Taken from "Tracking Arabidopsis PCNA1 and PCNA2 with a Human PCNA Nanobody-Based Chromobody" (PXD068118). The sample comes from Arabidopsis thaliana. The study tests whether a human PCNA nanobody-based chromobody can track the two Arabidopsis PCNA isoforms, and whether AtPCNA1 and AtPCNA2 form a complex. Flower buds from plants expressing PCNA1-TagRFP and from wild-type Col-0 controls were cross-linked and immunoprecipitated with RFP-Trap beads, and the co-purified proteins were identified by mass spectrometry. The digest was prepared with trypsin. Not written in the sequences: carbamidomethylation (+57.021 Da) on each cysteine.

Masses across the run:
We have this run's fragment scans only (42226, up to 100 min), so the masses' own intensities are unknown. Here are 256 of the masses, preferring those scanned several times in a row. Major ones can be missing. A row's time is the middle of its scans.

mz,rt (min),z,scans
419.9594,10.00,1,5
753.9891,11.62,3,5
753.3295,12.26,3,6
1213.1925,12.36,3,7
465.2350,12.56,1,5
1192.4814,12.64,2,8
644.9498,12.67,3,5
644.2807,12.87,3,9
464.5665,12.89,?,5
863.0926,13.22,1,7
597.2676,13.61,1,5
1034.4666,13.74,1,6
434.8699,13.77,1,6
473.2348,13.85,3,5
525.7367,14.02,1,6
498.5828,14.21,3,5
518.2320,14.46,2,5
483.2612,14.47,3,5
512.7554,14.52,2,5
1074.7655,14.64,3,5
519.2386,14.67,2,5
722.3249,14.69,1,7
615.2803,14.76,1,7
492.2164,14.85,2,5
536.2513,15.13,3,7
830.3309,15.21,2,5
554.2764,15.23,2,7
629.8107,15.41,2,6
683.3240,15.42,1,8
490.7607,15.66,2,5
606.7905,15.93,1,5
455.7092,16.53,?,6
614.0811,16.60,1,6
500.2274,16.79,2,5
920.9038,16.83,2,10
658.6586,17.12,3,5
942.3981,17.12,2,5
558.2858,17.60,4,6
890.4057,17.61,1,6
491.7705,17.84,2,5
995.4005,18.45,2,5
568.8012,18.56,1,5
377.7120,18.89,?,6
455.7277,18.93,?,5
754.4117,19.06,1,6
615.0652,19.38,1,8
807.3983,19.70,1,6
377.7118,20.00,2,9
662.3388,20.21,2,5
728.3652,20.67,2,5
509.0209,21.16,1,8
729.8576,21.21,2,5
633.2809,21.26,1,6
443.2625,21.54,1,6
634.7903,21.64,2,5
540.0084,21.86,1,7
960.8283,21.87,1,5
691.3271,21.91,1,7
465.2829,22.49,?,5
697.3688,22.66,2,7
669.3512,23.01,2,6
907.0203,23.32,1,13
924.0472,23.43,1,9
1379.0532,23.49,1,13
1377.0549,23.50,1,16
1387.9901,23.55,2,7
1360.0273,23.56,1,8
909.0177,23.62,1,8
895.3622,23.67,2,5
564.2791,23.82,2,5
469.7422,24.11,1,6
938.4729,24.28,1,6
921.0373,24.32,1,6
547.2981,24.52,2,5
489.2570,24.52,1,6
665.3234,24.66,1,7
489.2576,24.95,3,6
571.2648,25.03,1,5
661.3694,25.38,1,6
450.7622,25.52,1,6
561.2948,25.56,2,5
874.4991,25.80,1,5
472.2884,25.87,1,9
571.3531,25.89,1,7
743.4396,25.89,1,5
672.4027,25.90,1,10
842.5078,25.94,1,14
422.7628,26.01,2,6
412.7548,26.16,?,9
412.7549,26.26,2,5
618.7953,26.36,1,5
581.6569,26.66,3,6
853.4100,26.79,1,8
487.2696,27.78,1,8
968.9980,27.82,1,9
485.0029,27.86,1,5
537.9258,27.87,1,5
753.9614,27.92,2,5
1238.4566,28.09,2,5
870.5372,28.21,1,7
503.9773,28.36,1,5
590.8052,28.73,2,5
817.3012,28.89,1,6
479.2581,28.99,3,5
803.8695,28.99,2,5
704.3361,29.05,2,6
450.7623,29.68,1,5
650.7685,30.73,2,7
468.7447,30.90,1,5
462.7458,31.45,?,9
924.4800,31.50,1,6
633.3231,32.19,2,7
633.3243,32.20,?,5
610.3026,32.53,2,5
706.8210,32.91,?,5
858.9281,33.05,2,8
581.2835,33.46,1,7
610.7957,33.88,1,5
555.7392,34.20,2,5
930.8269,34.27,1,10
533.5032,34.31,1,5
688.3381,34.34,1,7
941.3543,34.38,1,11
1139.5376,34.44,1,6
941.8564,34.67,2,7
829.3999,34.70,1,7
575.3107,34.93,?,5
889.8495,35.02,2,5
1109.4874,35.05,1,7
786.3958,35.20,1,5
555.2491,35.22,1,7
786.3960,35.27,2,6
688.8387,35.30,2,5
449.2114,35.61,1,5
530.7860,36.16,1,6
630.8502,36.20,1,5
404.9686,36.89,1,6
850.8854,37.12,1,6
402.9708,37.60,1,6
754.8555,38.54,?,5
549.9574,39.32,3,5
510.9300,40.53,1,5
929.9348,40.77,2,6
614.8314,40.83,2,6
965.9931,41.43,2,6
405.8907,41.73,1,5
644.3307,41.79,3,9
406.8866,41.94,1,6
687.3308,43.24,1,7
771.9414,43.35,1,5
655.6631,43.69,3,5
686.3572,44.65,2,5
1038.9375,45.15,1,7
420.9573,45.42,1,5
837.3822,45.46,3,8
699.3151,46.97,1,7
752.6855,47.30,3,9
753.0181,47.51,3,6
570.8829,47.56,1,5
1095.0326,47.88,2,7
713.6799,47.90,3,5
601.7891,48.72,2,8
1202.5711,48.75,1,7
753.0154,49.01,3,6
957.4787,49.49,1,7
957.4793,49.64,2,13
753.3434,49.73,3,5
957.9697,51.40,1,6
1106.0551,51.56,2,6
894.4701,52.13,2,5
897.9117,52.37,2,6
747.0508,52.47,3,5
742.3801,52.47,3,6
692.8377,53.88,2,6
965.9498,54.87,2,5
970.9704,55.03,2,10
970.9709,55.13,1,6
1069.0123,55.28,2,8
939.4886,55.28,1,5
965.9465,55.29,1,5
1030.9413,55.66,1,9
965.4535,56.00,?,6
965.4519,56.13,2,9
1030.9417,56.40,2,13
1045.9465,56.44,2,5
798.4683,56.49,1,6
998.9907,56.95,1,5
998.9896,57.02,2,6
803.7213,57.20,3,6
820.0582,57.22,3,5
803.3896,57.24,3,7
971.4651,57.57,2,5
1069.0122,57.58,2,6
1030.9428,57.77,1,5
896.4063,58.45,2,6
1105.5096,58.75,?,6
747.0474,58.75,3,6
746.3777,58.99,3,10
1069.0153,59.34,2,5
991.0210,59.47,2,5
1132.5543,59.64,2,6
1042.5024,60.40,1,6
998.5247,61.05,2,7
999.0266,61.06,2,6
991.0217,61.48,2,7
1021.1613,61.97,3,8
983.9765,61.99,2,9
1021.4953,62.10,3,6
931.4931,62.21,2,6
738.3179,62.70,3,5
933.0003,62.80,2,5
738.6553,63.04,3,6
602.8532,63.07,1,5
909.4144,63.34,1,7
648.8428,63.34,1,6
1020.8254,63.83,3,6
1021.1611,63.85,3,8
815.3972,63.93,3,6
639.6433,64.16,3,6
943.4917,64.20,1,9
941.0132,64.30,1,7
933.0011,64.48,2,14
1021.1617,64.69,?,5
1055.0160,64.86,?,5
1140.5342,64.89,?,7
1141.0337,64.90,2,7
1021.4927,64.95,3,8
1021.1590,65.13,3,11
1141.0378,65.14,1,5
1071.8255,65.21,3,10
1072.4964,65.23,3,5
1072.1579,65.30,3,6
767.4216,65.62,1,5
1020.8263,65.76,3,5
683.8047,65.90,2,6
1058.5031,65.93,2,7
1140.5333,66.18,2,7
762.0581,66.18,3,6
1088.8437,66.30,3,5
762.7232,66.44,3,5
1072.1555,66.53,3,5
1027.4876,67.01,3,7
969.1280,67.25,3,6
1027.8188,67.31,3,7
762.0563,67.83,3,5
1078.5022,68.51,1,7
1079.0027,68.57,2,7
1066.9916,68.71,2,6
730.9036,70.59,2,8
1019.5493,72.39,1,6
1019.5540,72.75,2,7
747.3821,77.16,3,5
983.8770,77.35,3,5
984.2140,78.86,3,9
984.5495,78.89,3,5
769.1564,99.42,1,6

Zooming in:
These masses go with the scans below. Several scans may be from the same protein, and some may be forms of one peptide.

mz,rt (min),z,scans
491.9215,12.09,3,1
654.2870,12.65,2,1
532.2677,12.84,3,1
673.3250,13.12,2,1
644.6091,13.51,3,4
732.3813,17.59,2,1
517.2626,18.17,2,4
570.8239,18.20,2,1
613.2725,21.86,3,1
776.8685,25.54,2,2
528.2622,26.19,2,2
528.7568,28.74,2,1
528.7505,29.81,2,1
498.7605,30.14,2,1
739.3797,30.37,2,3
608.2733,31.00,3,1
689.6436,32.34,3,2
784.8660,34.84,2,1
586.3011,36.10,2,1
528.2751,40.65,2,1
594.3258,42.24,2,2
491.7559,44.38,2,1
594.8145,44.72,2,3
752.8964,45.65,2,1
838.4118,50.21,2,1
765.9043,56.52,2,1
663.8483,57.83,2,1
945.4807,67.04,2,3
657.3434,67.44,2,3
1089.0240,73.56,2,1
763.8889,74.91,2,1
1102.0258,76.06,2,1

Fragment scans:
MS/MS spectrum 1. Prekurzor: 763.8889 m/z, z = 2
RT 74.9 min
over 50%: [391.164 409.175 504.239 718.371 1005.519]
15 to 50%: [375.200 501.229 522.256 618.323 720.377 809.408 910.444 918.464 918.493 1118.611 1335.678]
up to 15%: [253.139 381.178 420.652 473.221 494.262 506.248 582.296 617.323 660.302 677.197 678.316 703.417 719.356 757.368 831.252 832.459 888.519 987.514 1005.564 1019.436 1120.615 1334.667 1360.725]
Ion assignments:
m/z 375.200: y3
m/z 381.178: a4
m/z 391.164: b4-H2O
m/z 409.175: b4
m/z 494.262: y9-H2O++
m/z 504.239: y4
m/z 522.256: b5
m/z 617.323: y5
m/z 678.316: b7-H2O
m/z 718.371: y6
m/z 809.408: b8
m/z 910.444: b9
m/z 918.493: y8
m/z 987.514: y9-H2O
m/z 1005.519: y9
m/z 1118.611: y10
m/z 1334.667: b13-H2O
m/z 1335.678: b13-H2O 13C
Suggested sequence: IGSEISSLTLEEAR with a sodium ion in place of a proton (+21.982 Da); the site is not settled
Reliability: highly likely

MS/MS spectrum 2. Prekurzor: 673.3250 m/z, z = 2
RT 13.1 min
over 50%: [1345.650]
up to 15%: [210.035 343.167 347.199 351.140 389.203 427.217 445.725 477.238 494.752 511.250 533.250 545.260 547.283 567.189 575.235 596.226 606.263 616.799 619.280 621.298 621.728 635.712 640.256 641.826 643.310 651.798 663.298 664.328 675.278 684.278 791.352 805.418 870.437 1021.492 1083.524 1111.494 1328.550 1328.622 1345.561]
Ion assignments:
m/z 347.199: y3
m/z 547.283: y5
m/z 791.352: y7
m/z 870.437: b8
m/z 1111.494: b10-NH3
Suggested sequence: [Delta:H(2)C(2)]-EGITKDEAEEAK
Reliability: less likely

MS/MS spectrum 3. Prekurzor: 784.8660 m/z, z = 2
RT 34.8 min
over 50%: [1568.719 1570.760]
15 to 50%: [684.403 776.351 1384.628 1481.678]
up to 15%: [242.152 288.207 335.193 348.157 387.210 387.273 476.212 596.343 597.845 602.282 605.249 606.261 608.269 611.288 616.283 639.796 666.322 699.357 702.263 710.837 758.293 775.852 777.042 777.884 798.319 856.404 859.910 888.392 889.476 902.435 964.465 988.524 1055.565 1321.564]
Ion assignments:
m/z 335.193: y3
m/z 348.157: b3
m/z 476.212: b4
m/z 602.282: y10-H2O++
m/z 605.249: b5
m/z 611.288: y10++
m/z 775.852: precursor-H2O++
m/z 776.351: precursor-NH3++
m/z 964.465: y8
m/z 1321.564: b11
m/z 1384.628: y11
m/z 1481.678: y12
m/z 1568.719: precursor
Suggested sequence: SPYQEH[Oxidation]TDFLSTK
Reliability: more likely than not

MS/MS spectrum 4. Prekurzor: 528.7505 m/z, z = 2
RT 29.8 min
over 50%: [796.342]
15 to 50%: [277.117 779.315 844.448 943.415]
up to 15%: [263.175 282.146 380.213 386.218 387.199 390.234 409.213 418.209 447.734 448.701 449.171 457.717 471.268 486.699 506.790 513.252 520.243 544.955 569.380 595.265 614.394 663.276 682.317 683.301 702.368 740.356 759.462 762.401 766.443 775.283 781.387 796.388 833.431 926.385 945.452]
Ion assignments:
m/z 277.117: internal-FE
m/z 520.243: precursor-NH3++
m/z 595.265: y5
m/z 682.317: y6
m/z 779.315: y7-NH3
m/z 796.342: y7
m/z 926.385: y8-NH3
m/z 943.415: y8
Suggested sequence: LFNSGN[Deamidated]FEK
Reliability: highly likely

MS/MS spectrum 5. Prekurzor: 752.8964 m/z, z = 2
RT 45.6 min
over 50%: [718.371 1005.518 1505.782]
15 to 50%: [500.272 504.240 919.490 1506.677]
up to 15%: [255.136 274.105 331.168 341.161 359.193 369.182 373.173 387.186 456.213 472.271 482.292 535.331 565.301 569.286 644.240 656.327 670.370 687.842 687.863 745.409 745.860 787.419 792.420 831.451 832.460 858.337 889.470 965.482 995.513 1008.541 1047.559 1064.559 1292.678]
Against scan 1, the neutral mass is about 21.99 Da lighter. Recurring here: scan 1's y4, y6 and y9. Moved by the same mass: that scan's b4 to 387.186, b5 to 500.272, b8 to 787.419.
Ion assignments:
m/z 274.105: internal-GSE
m/z 359.193: a4
m/z 387.186: b4
m/z 500.272: b5
m/z 504.240: y4
m/z 569.286: b6-H2O
m/z 656.327: b7-H2O
m/z 687.842: y13-NH3++
m/z 718.371: y6
m/z 787.419: b8
m/z 831.451: y7
m/z 1005.518: y9
Suggested sequence: IGSEISSLTLEEAR
Reliability: highly likely

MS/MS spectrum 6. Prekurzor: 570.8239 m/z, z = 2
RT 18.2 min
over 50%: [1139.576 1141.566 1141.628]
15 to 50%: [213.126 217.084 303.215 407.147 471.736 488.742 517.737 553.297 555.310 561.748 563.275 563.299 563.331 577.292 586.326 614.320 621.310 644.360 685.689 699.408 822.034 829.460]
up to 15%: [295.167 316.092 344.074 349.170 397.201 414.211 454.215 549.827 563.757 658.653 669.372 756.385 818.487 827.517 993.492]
Ion assignments:
m/z 303.215: y2
m/z 555.310: b6
m/z 586.326: y5
m/z 699.408: y6
Suggested sequence: VGGVEIPAN[Deamidated]KR
Reliability: less likely

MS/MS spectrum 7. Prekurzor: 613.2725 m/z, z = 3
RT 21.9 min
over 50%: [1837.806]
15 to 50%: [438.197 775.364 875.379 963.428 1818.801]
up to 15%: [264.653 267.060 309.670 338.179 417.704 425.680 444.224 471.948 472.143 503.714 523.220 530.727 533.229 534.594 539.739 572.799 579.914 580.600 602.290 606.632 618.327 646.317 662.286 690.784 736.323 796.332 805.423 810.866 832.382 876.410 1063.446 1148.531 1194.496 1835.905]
Ion assignments:
m/z 438.197: y8++
m/z 503.714: y9++
m/z 523.220: y10-H2O++
m/z 530.727: b10-H2O++
m/z 533.229: b5
m/z 539.739: b10++
m/z 618.327: a6
m/z 646.317: b6
m/z 775.364: b7
m/z 832.382: b8
m/z 875.379: y8
m/z 963.428: b9
m/z 1063.446: y10
m/z 1837.806: precursor
Suggested sequence: AM[Oxidation]KDAIEGMN[Deamidated]GQDLDGR
Reliability: more likely than not
Other possibilities: AM[Oxidation]KDAIEGMNGQ[Deamidated]DLDGR (less likely)

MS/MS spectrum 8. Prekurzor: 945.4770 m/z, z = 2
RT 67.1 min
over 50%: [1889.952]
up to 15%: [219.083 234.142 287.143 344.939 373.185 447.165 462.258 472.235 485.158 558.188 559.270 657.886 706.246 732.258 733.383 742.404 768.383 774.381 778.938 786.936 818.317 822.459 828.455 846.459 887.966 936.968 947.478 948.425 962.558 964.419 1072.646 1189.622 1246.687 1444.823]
Ion assignments:
m/z 219.083: a2
m/z 234.142: y2
m/z 462.258: y4
m/z 558.188: b5-H2O
m/z 559.270: y5-H2O
m/z 657.886: y11++
m/z 733.383: y6
m/z 786.936: y13++
m/z 818.317: b7
m/z 822.459: y14++
m/z 828.455: y7-H2O
m/z 846.459: y7
m/z 887.966: y15++
m/z 936.968: precursor-NH3++
m/z 1072.646: y9
m/z 1889.952: precursor
Suggested sequence: DMAEEELIILRDEVSK
Reliability: almost certain

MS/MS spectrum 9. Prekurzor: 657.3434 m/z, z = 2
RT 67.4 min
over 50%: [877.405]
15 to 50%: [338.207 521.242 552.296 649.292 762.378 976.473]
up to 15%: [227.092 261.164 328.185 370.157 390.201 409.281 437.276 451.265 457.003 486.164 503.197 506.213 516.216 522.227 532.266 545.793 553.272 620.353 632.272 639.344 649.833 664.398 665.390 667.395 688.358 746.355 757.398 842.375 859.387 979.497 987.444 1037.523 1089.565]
Ion assignments:
m/z 328.185: internal-LVD
m/z 338.207: b3
m/z 390.201: y3
m/z 409.281: a4
m/z 437.276: b4
m/z 521.242: y4
m/z 552.296: b5
m/z 632.272: y5-NH3
m/z 649.292: y5
m/z 665.390: b6
m/z 762.378: y6
m/z 859.387: y7-H2O
m/z 877.405: y7
m/z 976.473: y8
m/z 1089.565: y9
Suggested sequence: [Gln->pyro-Glu]-QILVDLQMENK
Reliability: almost certain

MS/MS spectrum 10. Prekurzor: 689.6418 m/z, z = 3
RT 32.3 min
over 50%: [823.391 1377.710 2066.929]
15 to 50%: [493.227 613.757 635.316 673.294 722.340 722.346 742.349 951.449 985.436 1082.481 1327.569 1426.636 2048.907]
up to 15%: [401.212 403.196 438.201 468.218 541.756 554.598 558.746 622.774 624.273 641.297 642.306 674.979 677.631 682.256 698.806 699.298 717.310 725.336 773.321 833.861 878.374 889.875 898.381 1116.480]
Ion assignments:
m/z 401.212: y3
m/z 403.196: y7-H2O++
m/z 493.227: b9++
m/z 541.756: y9++
m/z 558.746: b10++
m/z 613.757: b11-H2O++
m/z 622.774: b11++
m/z 635.316: y5
m/z 641.297: b6
m/z 673.294: b12++
m/z 722.346: y6
m/z 742.349: b7
m/z 823.391: y7
m/z 833.861: b15++
m/z 889.875: b16-NH3++
m/z 898.381: b16++
m/z 951.449: y8
m/z 985.436: b9
m/z 1082.481: y9
m/z 1116.480: b10
m/z 1327.569: b12-H2O
m/z 1426.636: y12
m/z 2066.929: precursor
Suggested sequence: HTPGTFTN[Deamidated]QMQTSFSEPR
Reliability: about even
Other possibilities: HTPGTFTNQ[Deamidated]MQTSFSEPR (about even)

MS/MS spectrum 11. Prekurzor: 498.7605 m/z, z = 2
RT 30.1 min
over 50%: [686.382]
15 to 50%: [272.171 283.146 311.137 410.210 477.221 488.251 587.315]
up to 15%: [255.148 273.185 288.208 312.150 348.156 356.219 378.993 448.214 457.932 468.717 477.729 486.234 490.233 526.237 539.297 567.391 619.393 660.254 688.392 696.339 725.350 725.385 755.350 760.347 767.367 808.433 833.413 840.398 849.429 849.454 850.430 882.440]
Ion assignments:
m/z 255.148: y2-NH3
m/z 272.171: y2
m/z 283.146: a2
m/z 311.137: b2
m/z 410.210: b3
m/z 488.251: y4
m/z 587.315: y5
m/z 686.382: y6
m/z 725.350: b6
m/z 849.454: y7
Suggested sequence: FYVVTDPR
Reliability: almost certain

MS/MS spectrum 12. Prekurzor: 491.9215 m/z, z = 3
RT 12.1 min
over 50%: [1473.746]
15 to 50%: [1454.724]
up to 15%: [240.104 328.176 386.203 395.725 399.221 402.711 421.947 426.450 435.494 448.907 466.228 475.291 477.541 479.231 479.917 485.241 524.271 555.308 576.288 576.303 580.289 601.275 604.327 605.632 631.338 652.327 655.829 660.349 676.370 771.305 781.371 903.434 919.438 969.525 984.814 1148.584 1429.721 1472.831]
Ion assignments:
m/z 402.711: y7++
m/z 475.291: y4
m/z 524.271: y9++
m/z 555.308: b5
m/z 604.327: y5
m/z 631.338: y11++
m/z 652.327: b6-H2O
m/z 781.371: b7-H2O
m/z 919.438: y8
m/z 1148.584: y10
m/z 1473.746: precursor
Suggested sequence: [Delta:H(2)C(2)]-EGITKDEAEEAKK
Reliability: less likely

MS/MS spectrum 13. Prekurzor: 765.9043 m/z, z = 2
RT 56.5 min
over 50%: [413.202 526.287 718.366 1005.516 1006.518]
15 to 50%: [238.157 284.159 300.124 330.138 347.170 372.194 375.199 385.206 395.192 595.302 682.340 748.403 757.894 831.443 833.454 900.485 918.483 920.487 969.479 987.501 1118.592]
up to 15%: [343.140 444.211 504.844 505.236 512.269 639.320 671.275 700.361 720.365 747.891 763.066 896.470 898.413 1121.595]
Compared with scan 5, the neutral mass is about 26.02 Da heavier. Recurring here: that scan's y6, y7 and y9. Shifted by that mass: scan 5's b4 to 413.202, b5 to 526.287.
Ion assignments:
m/z 284.159: b3
m/z 375.199: y3
m/z 385.206: a4
m/z 395.192: b4-H2O
m/z 413.202: b4
m/z 526.287: b5
m/z 595.302: b6-H2O
m/z 682.340: b7-H2O
m/z 700.361: b7
m/z 718.366: y6
m/z 831.443: y7
m/z 896.470: b9-H2O
m/z 900.485: y8-H2O
m/z 918.483: y8
m/z 987.501: y9-H2O
m/z 1005.516: y9
m/z 1006.518: y9 13C
m/z 1118.592: y10
Suggested sequence: [Delta:H(2)C(2)]-IGSEISSLTLEEAR
Reliability: highly likely

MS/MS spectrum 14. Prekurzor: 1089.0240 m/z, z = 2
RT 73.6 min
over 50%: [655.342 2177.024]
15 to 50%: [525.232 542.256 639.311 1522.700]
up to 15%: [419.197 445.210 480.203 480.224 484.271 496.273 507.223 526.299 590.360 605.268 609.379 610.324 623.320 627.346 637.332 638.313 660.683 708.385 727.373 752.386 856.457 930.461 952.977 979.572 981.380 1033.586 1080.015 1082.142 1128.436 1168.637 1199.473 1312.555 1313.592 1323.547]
Ion assignments:
m/z 525.232: b6-NH3
m/z 542.256: b6
m/z 605.268: y5
m/z 627.346: a7
m/z 637.332: b7-H2O
m/z 638.313: b7-NH3
m/z 655.342: b7
m/z 752.386: b8
m/z 981.380: y8
m/z 1080.015: precursor-H2O++
m/z 1128.436: y9
m/z 1199.473: y10
m/z 1312.555: y11
m/z 1522.700: y13
m/z 2177.024: precursor
Suggested sequence: EGALGNIPIIAFCDTDSPMR
Reliability: highly likely

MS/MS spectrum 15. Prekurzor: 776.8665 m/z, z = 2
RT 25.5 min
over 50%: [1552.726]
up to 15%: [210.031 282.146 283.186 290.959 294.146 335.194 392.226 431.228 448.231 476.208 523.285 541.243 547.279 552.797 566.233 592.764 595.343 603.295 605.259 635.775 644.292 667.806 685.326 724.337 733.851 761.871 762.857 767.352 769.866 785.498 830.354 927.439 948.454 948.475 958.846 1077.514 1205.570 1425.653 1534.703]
Ion assignments:
m/z 335.194: y3
m/z 476.208: b4
m/z 595.343: y5
m/z 603.295: y10++
m/z 605.259: b5
m/z 644.292: b11-H2O++
m/z 724.337: y12-H2O++
m/z 948.475: y8
m/z 1077.514: y9
m/z 1205.570: y10
m/z 1552.726: precursor
Suggested sequence: SPYQEHTDFLSTK
Reliability: highly likely

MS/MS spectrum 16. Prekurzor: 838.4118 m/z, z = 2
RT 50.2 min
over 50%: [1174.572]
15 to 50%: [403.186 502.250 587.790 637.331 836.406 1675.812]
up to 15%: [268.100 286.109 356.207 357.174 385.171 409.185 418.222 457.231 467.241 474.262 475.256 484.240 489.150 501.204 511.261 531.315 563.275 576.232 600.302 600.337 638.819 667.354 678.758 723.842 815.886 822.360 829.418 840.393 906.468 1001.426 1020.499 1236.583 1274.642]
Ion assignments:
m/z 286.109: b3-H2O
m/z 357.174: internal-GAID
m/z 385.171: b4-H2O
m/z 403.186: b4
m/z 484.240: b5-H2O
m/z 502.250: b5
m/z 587.790: y12++
m/z 637.331: y13++
m/z 829.418: precursor-H2O++
m/z 906.468: y8
m/z 1020.499: y10
m/z 1174.572: y12
m/z 1675.812: precursor
Suggested sequence: N[Deamidated]STVVPGGGAIDMEISK
Reliability: highly likely

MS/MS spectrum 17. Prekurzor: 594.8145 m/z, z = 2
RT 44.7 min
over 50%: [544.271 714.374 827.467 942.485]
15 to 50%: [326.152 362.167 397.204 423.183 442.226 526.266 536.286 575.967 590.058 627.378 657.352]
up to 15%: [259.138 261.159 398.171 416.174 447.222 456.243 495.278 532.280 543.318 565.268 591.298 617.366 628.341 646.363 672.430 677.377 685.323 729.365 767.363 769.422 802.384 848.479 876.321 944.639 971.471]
Ion assignments:
m/z 261.159: y2
m/z 362.167: b3
m/z 397.204: internal-IPAN[Deamidated]
m/z 447.222: y4
m/z 532.280: b5
m/z 544.271: y5
m/z 657.352: y6
m/z 714.374: y7
m/z 827.467: y8
m/z 942.485: y9
Suggested sequence: FVDIGIPAN[Deamidated]NK
Reliability: more likely than not
Other possibilities: FVDIGIPANN[Deamidated]K (less likely)

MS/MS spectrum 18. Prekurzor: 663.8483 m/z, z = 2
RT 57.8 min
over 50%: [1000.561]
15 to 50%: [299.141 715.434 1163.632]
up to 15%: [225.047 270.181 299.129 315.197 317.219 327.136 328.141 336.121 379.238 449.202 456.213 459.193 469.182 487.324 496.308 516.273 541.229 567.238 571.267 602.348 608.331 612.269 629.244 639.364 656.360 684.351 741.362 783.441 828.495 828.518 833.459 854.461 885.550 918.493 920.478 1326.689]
Ion assignments:
m/z 270.181: internal-GLV
m/z 299.141: a2
m/z 317.219: y3
m/z 327.136: b2
m/z 336.121: internal-YN[Deamidated]G
m/z 449.202: internal-YN[Deamidated]GL
m/z 487.324: y5
m/z 602.348: y6
m/z 612.269: b5
m/z 715.434: y7
m/z 828.518: y8
m/z 885.550: y9
m/z 1000.561: y10
m/z 1163.632: y11
m/z 1326.689: precursor
Suggested sequence: YYN[Deamidated]GLIDGLVAK
Reliability: almost certain

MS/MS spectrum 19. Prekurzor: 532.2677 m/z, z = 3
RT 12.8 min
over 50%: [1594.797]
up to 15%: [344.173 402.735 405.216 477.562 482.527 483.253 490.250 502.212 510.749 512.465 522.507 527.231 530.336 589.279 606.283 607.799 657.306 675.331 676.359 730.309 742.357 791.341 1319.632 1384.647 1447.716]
Ion assignments:
m/z 402.735: b7++
m/z 405.216: b3
m/z 510.749: y9++
m/z 676.359: b6
m/z 791.341: y7
m/z 1319.632: y12
m/z 1447.716: y13
m/z 1594.797: precursor
Suggested sequence: FKEGITKDEAEEAK
Reliability: highly likely

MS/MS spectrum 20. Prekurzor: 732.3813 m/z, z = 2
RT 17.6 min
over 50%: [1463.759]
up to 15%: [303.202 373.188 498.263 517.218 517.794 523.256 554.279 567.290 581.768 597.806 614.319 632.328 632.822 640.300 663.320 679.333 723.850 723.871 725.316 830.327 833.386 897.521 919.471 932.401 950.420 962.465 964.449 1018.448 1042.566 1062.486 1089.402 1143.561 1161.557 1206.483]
Ion assignments:
m/z 303.202: y3
m/z 517.794: y10++
m/z 632.328: y13++
m/z 723.871: precursor-NH3++
m/z 833.386: b8
m/z 897.521: y9
m/z 1062.486: b11
m/z 1143.561: b12-H2O
m/z 1161.557: b12
m/z 1463.759: precursor
Suggested sequence: LSGGDHIH[Oxidation]AGTVVGK
Reliability: less likely

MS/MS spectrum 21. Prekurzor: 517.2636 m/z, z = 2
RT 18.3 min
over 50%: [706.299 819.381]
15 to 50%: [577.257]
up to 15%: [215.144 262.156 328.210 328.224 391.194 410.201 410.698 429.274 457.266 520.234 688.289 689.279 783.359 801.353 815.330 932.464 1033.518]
Ion assignments:
m/z 262.156: y2
m/z 328.224: b3
m/z 391.194: y3
m/z 410.201: y7++
m/z 429.274: a4
m/z 457.266: b4
m/z 520.234: y4
m/z 577.257: y5
m/z 688.289: y6-H2O
m/z 689.279: y6-NH3
m/z 706.299: y6
m/z 819.381: y7
m/z 932.464: y8
m/z 1033.518: precursor
Suggested sequence: TLLEGEESR
Reliability: almost certain

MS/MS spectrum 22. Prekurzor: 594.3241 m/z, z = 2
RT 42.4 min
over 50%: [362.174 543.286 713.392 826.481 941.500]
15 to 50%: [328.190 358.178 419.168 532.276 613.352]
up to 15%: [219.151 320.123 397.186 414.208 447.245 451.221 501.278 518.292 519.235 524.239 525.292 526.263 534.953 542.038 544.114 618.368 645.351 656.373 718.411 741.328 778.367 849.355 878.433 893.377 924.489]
Ion assignments:
m/z 219.151: a2
m/z 358.178: y3-NH3
m/z 362.174: b3
m/z 526.263: y5-NH3
m/z 532.276: b5
m/z 543.286: y5
m/z 645.351: b6
m/z 656.373: y6
m/z 713.392: y7
m/z 826.481: y8
m/z 924.489: y9-NH3
m/z 941.500: y9
Suggested sequence: FVDIGIPANNK
Reliability: almost certain

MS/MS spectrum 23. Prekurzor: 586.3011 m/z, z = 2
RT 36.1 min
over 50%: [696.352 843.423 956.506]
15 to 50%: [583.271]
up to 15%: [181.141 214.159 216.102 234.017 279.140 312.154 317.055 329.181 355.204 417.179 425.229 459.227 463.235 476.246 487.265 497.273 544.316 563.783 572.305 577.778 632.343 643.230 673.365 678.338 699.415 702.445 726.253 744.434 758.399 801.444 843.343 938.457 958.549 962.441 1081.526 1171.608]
Ion assignments:
m/z 312.154: b3-NH3
m/z 329.181: b3
m/z 459.227: b4-NH3
m/z 476.246: b4
m/z 572.305: b5-NH3
m/z 583.271: y5
m/z 678.338: y6-H2O
m/z 696.352: y6
m/z 843.423: y7
m/z 956.506: y8
Suggested sequence: SQLFIN[Deamidated]SYAK
Reliability: more likely than not

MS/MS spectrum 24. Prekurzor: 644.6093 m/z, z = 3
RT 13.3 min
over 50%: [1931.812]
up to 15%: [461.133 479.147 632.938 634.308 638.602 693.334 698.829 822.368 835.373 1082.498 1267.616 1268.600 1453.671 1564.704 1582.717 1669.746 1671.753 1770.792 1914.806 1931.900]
Ion assignments:
m/z 461.133: b4-H2O
m/z 479.147: b4
m/z 638.602: precursor-H2O+++
m/z 1268.600: y10
m/z 1453.671: y12
m/z 1669.746: y14
m/z 1931.812: precursor
Suggested sequence: M[Oxidation]DN[Deamidated]TNAFTNAWKDACR
Reliability: more likely than not

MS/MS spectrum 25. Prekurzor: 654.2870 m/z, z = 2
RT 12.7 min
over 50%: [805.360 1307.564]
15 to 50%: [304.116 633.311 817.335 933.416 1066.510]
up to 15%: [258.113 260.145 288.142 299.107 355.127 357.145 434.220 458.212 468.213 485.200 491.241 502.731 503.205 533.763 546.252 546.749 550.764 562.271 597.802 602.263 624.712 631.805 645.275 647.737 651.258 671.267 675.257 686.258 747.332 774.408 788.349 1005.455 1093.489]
Ion assignments:
m/z 304.116: b3
m/z 357.145: b4-H2O
m/z 434.220: y4
m/z 458.212: y10-H2O++
m/z 485.200: b5-H2O
m/z 491.241: y5
m/z 502.731: y11++
m/z 503.205: b5
m/z 546.252: y12++
m/z 546.749: y12++ 13C
m/z 562.271: y6
m/z 602.263: y13-NH3++
m/z 633.311: y7
m/z 645.275: precursor-H2O++
m/z 675.257: b7
m/z 788.349: y9-NH3
m/z 805.360: y9
m/z 817.335: b9
m/z 933.416: y10
m/z 1307.564: precursor
Suggested sequence: SESAQGDAAGAMGR
Reliability: almost certain

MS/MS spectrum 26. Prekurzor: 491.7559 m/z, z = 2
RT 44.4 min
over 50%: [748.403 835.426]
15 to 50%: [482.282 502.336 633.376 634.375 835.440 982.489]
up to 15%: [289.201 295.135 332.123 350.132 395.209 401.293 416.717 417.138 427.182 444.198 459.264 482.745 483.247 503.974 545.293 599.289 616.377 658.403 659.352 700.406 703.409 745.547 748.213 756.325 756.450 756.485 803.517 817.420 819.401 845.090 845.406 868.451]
Ion assignments:
m/z 332.123: b3-H2O
m/z 350.132: b3
m/z 401.293: y3
m/z 459.264: internal-MTLL
m/z 482.745: precursor-H2O++
m/z 483.247: precursor-NH3++
m/z 502.336: y4
m/z 633.376: y5
m/z 748.403: y6
m/z 817.420: y7-H2O
m/z 835.440: y7
Suggested sequence: FSDMTLLR
Reliability: almost certain

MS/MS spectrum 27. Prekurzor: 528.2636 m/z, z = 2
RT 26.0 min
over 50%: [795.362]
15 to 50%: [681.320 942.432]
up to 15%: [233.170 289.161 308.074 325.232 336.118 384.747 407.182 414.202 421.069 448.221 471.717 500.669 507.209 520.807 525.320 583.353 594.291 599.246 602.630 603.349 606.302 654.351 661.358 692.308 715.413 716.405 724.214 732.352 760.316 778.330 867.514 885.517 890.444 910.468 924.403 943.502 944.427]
Against scan 4, this peptide measures about 0.97 Da lighter. Moved by the same mass: that scan's y5 to 594.291, y7 to 795.362, y8 to 942.432.
Ion assignments:
m/z 471.717: y8++
m/z 594.291: y5
m/z 681.320: y6
m/z 778.330: y7-NH3
m/z 795.362: y7
m/z 942.432: y8
Suggested sequence: LFNSGNFEK
Reliability: highly likely

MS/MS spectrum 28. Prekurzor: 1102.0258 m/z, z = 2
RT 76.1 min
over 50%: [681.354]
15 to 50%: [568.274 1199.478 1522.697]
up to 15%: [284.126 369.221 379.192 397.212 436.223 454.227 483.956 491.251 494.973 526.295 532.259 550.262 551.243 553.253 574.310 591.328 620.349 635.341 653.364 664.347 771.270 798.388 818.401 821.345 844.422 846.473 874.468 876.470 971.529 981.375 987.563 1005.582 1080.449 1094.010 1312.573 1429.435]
Ion assignments:
m/z 284.126: b3
m/z 379.192: b4-H2O
m/z 397.212: b4
m/z 436.223: b5-H2O
m/z 454.227: b5
m/z 550.262: b6-H2O
m/z 551.243: b6-NH3
m/z 568.274: b6
m/z 653.364: a7
m/z 681.354: b7
m/z 818.401: y14++
m/z 821.345: y7
m/z 874.468: b9-NH3
m/z 981.375: y8
m/z 987.563: b10-NH3
m/z 1199.478: y10
m/z 1312.573: y11
m/z 1522.697: y13
Suggested sequence: [Delta:H(2)C(2)]-EGALGNIPIIAFCDTDSPMR
Reliability: about even

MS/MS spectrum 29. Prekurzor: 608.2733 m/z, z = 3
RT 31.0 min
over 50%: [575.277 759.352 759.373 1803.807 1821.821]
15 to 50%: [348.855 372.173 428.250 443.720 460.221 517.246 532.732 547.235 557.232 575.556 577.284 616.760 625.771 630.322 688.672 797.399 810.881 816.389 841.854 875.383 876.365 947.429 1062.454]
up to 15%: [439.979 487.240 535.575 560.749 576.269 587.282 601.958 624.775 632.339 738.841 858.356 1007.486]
Ion assignments:
m/z 428.250: internal-KDAI
m/z 517.246: b5
m/z 575.277: y5
m/z 630.322: b6
m/z 759.373: b7
m/z 816.389: b8
m/z 858.356: y8-NH3
m/z 875.383: y8
m/z 947.429: b9
m/z 1062.454: b10
Suggested sequence: AMKDAIEGMN[Deamidated]GQDLDGR with an M+1 precursor
Reliability: more likely than not
Other possibilities: AMKDAIEGMN[Deamidated]GQ[Deamidated]DLDGR (less likely); AMKDAIEGMNGQ[Deamidated]DLDGR with an M+1 precursor (less likely)

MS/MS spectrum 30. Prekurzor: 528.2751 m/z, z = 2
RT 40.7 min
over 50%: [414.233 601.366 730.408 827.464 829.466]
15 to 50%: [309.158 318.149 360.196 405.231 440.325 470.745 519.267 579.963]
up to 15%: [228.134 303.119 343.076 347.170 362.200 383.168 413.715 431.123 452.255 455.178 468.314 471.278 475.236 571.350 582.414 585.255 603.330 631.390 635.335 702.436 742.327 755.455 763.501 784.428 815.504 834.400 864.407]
Ion assignments:
m/z 405.231: y7-H2O++
m/z 414.233: y7++
m/z 455.178: b4
m/z 519.267: precursor-H2O++
m/z 601.366: y5
m/z 730.408: y6
m/z 827.464: y7
Suggested sequence: [Acetyl]-ADPELEAIR
Reliability: highly likely

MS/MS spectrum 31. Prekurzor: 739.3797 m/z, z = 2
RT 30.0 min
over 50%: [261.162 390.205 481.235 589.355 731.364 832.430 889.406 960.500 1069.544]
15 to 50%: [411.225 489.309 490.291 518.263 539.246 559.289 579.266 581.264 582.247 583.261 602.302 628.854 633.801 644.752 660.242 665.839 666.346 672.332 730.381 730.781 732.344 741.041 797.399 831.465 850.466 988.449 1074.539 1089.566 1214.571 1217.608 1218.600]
Ion assignments:
m/z 261.162: b2
m/z 390.205: b3
m/z 490.291: y4
m/z 518.263: b4
m/z 589.355: y5
m/z 665.839: y11++
m/z 666.346: y11++ 13C
m/z 730.381: precursor-H2O++
m/z 831.465: y7
m/z 889.406: b7
m/z 960.500: y8
m/z 1217.608: y10
Suggested sequence: FLEQQ[Deamidated]NQVLQ[Deamidated]TK
Reliability: about even
Other possibilities: FLEQQNQ[Deamidated]VLQ[Deamidated]TK (less likely); FLEQQN[Deamidated]QVLQ[Deamidated]TK (less likely)

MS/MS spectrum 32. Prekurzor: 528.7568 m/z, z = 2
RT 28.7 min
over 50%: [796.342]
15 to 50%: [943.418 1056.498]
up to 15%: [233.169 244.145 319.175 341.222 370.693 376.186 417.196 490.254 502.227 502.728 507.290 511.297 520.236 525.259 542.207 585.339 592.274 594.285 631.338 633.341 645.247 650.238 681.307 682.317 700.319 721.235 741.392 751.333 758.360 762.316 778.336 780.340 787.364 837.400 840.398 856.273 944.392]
Against scan 27, the neutral mass is about 0.99 Da heavier. The peaks in common include scan 27's y5 and y6. Moved by the same mass: that scan's y7 to 796.342, y8 to 943.418.
Ion assignments:
m/z 233.169: a2
m/z 376.186: b3
m/z 502.227: b5-H2O
m/z 520.236: b5
m/z 594.285: y5
m/z 681.307: y6
m/z 778.336: y7-H2O
m/z 796.342: y7
m/z 943.418: y8
m/z 1056.498: precursor
Suggested sequence: LFN[Deamidated]SGNFEK
Reliability: almost certain

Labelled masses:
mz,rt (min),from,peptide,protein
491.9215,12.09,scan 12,[Delta:H(2)C(2)]-EGITKDEAEEAKK (only a guess),"RPL12A (or a close relative), if the peptide is right"
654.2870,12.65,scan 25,SESAQGDAAGAMGR,CCT7
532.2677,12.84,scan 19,FKEGITKDEAEEAK,RPL12A (or a close relative)
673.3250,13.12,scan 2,[Delta:H(2)C(2)]-EGITKDEAEEAK (only a guess),"RPL12A (or a close relative), if the peptide is right"
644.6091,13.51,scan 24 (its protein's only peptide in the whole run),M[Oxidation]DN[Deamidated]TNAFTNAWKDACR (uncertain),"Pectin lyase-like superfamily protein (F4I650), if the peptide is right (rests on one peptide)"
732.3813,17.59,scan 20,LSGGDHIH[Oxidation]AGTVVGK (only a guess),"rbcL, if the peptide is right"
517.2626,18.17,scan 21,TLLEGEESR,"KRT1 of Homo sapiens (or a close relative), a contaminant"
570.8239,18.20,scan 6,VGGVEIPAN[Deamidated]KR (only a guess),"RPS13, if the peptide is right"
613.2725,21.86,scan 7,AM[Oxidation]KDAIEGMN[Deamidated]GQDLDGR (uncertain),"RBG7, if the peptide is right"
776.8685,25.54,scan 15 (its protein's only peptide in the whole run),SPYQEHTDFLSTK,RPS2B (or a close relative) (rests on one peptide)
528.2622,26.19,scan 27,LFNSGNFEK,TGG1
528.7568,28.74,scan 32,LFN[Deamidated]SGNFEK,TGG1
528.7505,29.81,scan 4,LFNSGN[Deamidated]FEK,TGG1
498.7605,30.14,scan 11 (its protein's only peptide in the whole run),FYVVTDPR,At1g04680 (rests on one peptide)
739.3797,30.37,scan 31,FLEQQ[Deamidated]NQVLQ[Deamidated]TK (site uncertain),"KRT1 of Homo sapiens (or a close relative), a contaminant"
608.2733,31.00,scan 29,AMKDAIEGMN[Deamidated]GQDLDGR with an M+1 precursor (uncertain),RBG7
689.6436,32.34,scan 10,HTPGTFTN[Deamidated]QMQTSFSEPR (site uncertain),RPSaA (or a close relative)
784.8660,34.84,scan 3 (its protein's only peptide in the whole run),SPYQEH[Oxidation]TDFLSTK (uncertain),"RPS2B (or a close relative), if the peptide is right (rests on one peptide)"
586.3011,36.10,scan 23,SQLFIN[Deamidated]SYAK (uncertain),"CCT7, if the peptide is right"
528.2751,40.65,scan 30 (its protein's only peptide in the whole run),[Acetyl]-ADPELEAIR,Uncharacterized protein (A0A178W4B8) (rests on one peptide)
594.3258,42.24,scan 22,FVDIGIPANNK,RPSaA (or a close relative)
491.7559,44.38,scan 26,FSDMTLLR,F13K23.5
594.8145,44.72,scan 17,FVDIGIPAN[Deamidated]NK (site uncertain),RPSaA (or a close relative)
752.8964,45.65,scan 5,IGSEISSLTLEEAR,RPL12A (or a close relative)
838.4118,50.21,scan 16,N[Deamidated]STVVPGGGAIDMEISK,CCT7
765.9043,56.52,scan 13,[Delta:H(2)C(2)]-IGSEISSLTLEEAR,RPL12A (or a close relative)
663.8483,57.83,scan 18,YYN[Deamidated]GLIDGLVAK,TGG1
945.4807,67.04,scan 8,DMAEEELIILRDEVSK,RPS13
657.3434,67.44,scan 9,[Gln->pyro-Glu]-QILVDLQMENK,RPS13
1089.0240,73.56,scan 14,EGALGNIPIIAFCDTDSPMR,RPSaA
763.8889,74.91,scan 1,"IGSEISSLTLEEAR and a sodium ion in place of a proton (+21.982 Da), position not fixed by the fragments",RPL12A (or a close relative)
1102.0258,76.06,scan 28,[Delta:H(2)C(2)]-EGALGNIPIIAFCDTDSPMR (only a guess),"RPSaA, if the peptide is right"

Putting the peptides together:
- Scans 1, 5, 13 and 19: 2 peptides of Large ribosomal subunit protein bL12cz (RPL12A, P36210). These scans cover residues 69-82 and 165-178 of its 191 residues. Each could also come from a close relative. Scans 2 and 12 may belong here too.
- Scans 4, 18, 27 and 32: 2 peptides of Myrosinase 1 (TGG1, P37702). These scans cover residues 37-45 and 138-149 of its 541 residues.
- Scans 8 and 9: 2 peptides of Small ribosomal subunit protein uS13c (RPS13, P42732). These scans cover residues 78-88 and 92-107 of its 169 residues. Scan 6 may belong here too.
- Scans 10, 14, 17 and 22: 3 peptides of Small ribosomal subunit protein uS2z (RPSaA, Q08682). These scans cover residues 107-124 and 140-170 of its 298 residues. 2 of the peptides could also come from a close relative. Scan 28 may belong here too.
- Scans 16 and 25: 2 peptides of T-complex protein 1 subunit eta (CCT7, Q9SF16). These scans cover residues 405-421 and 531-544 of its 557 residues. Scan 23 may belong here too.
- Scans 21 and 31: 2 peptides of Keratin, type II cytoskeletal 1 (KRT1, P04264, Homo sapiens), a common contaminant. These scans cover residues 200-211 and 484-492 of its 644 residues.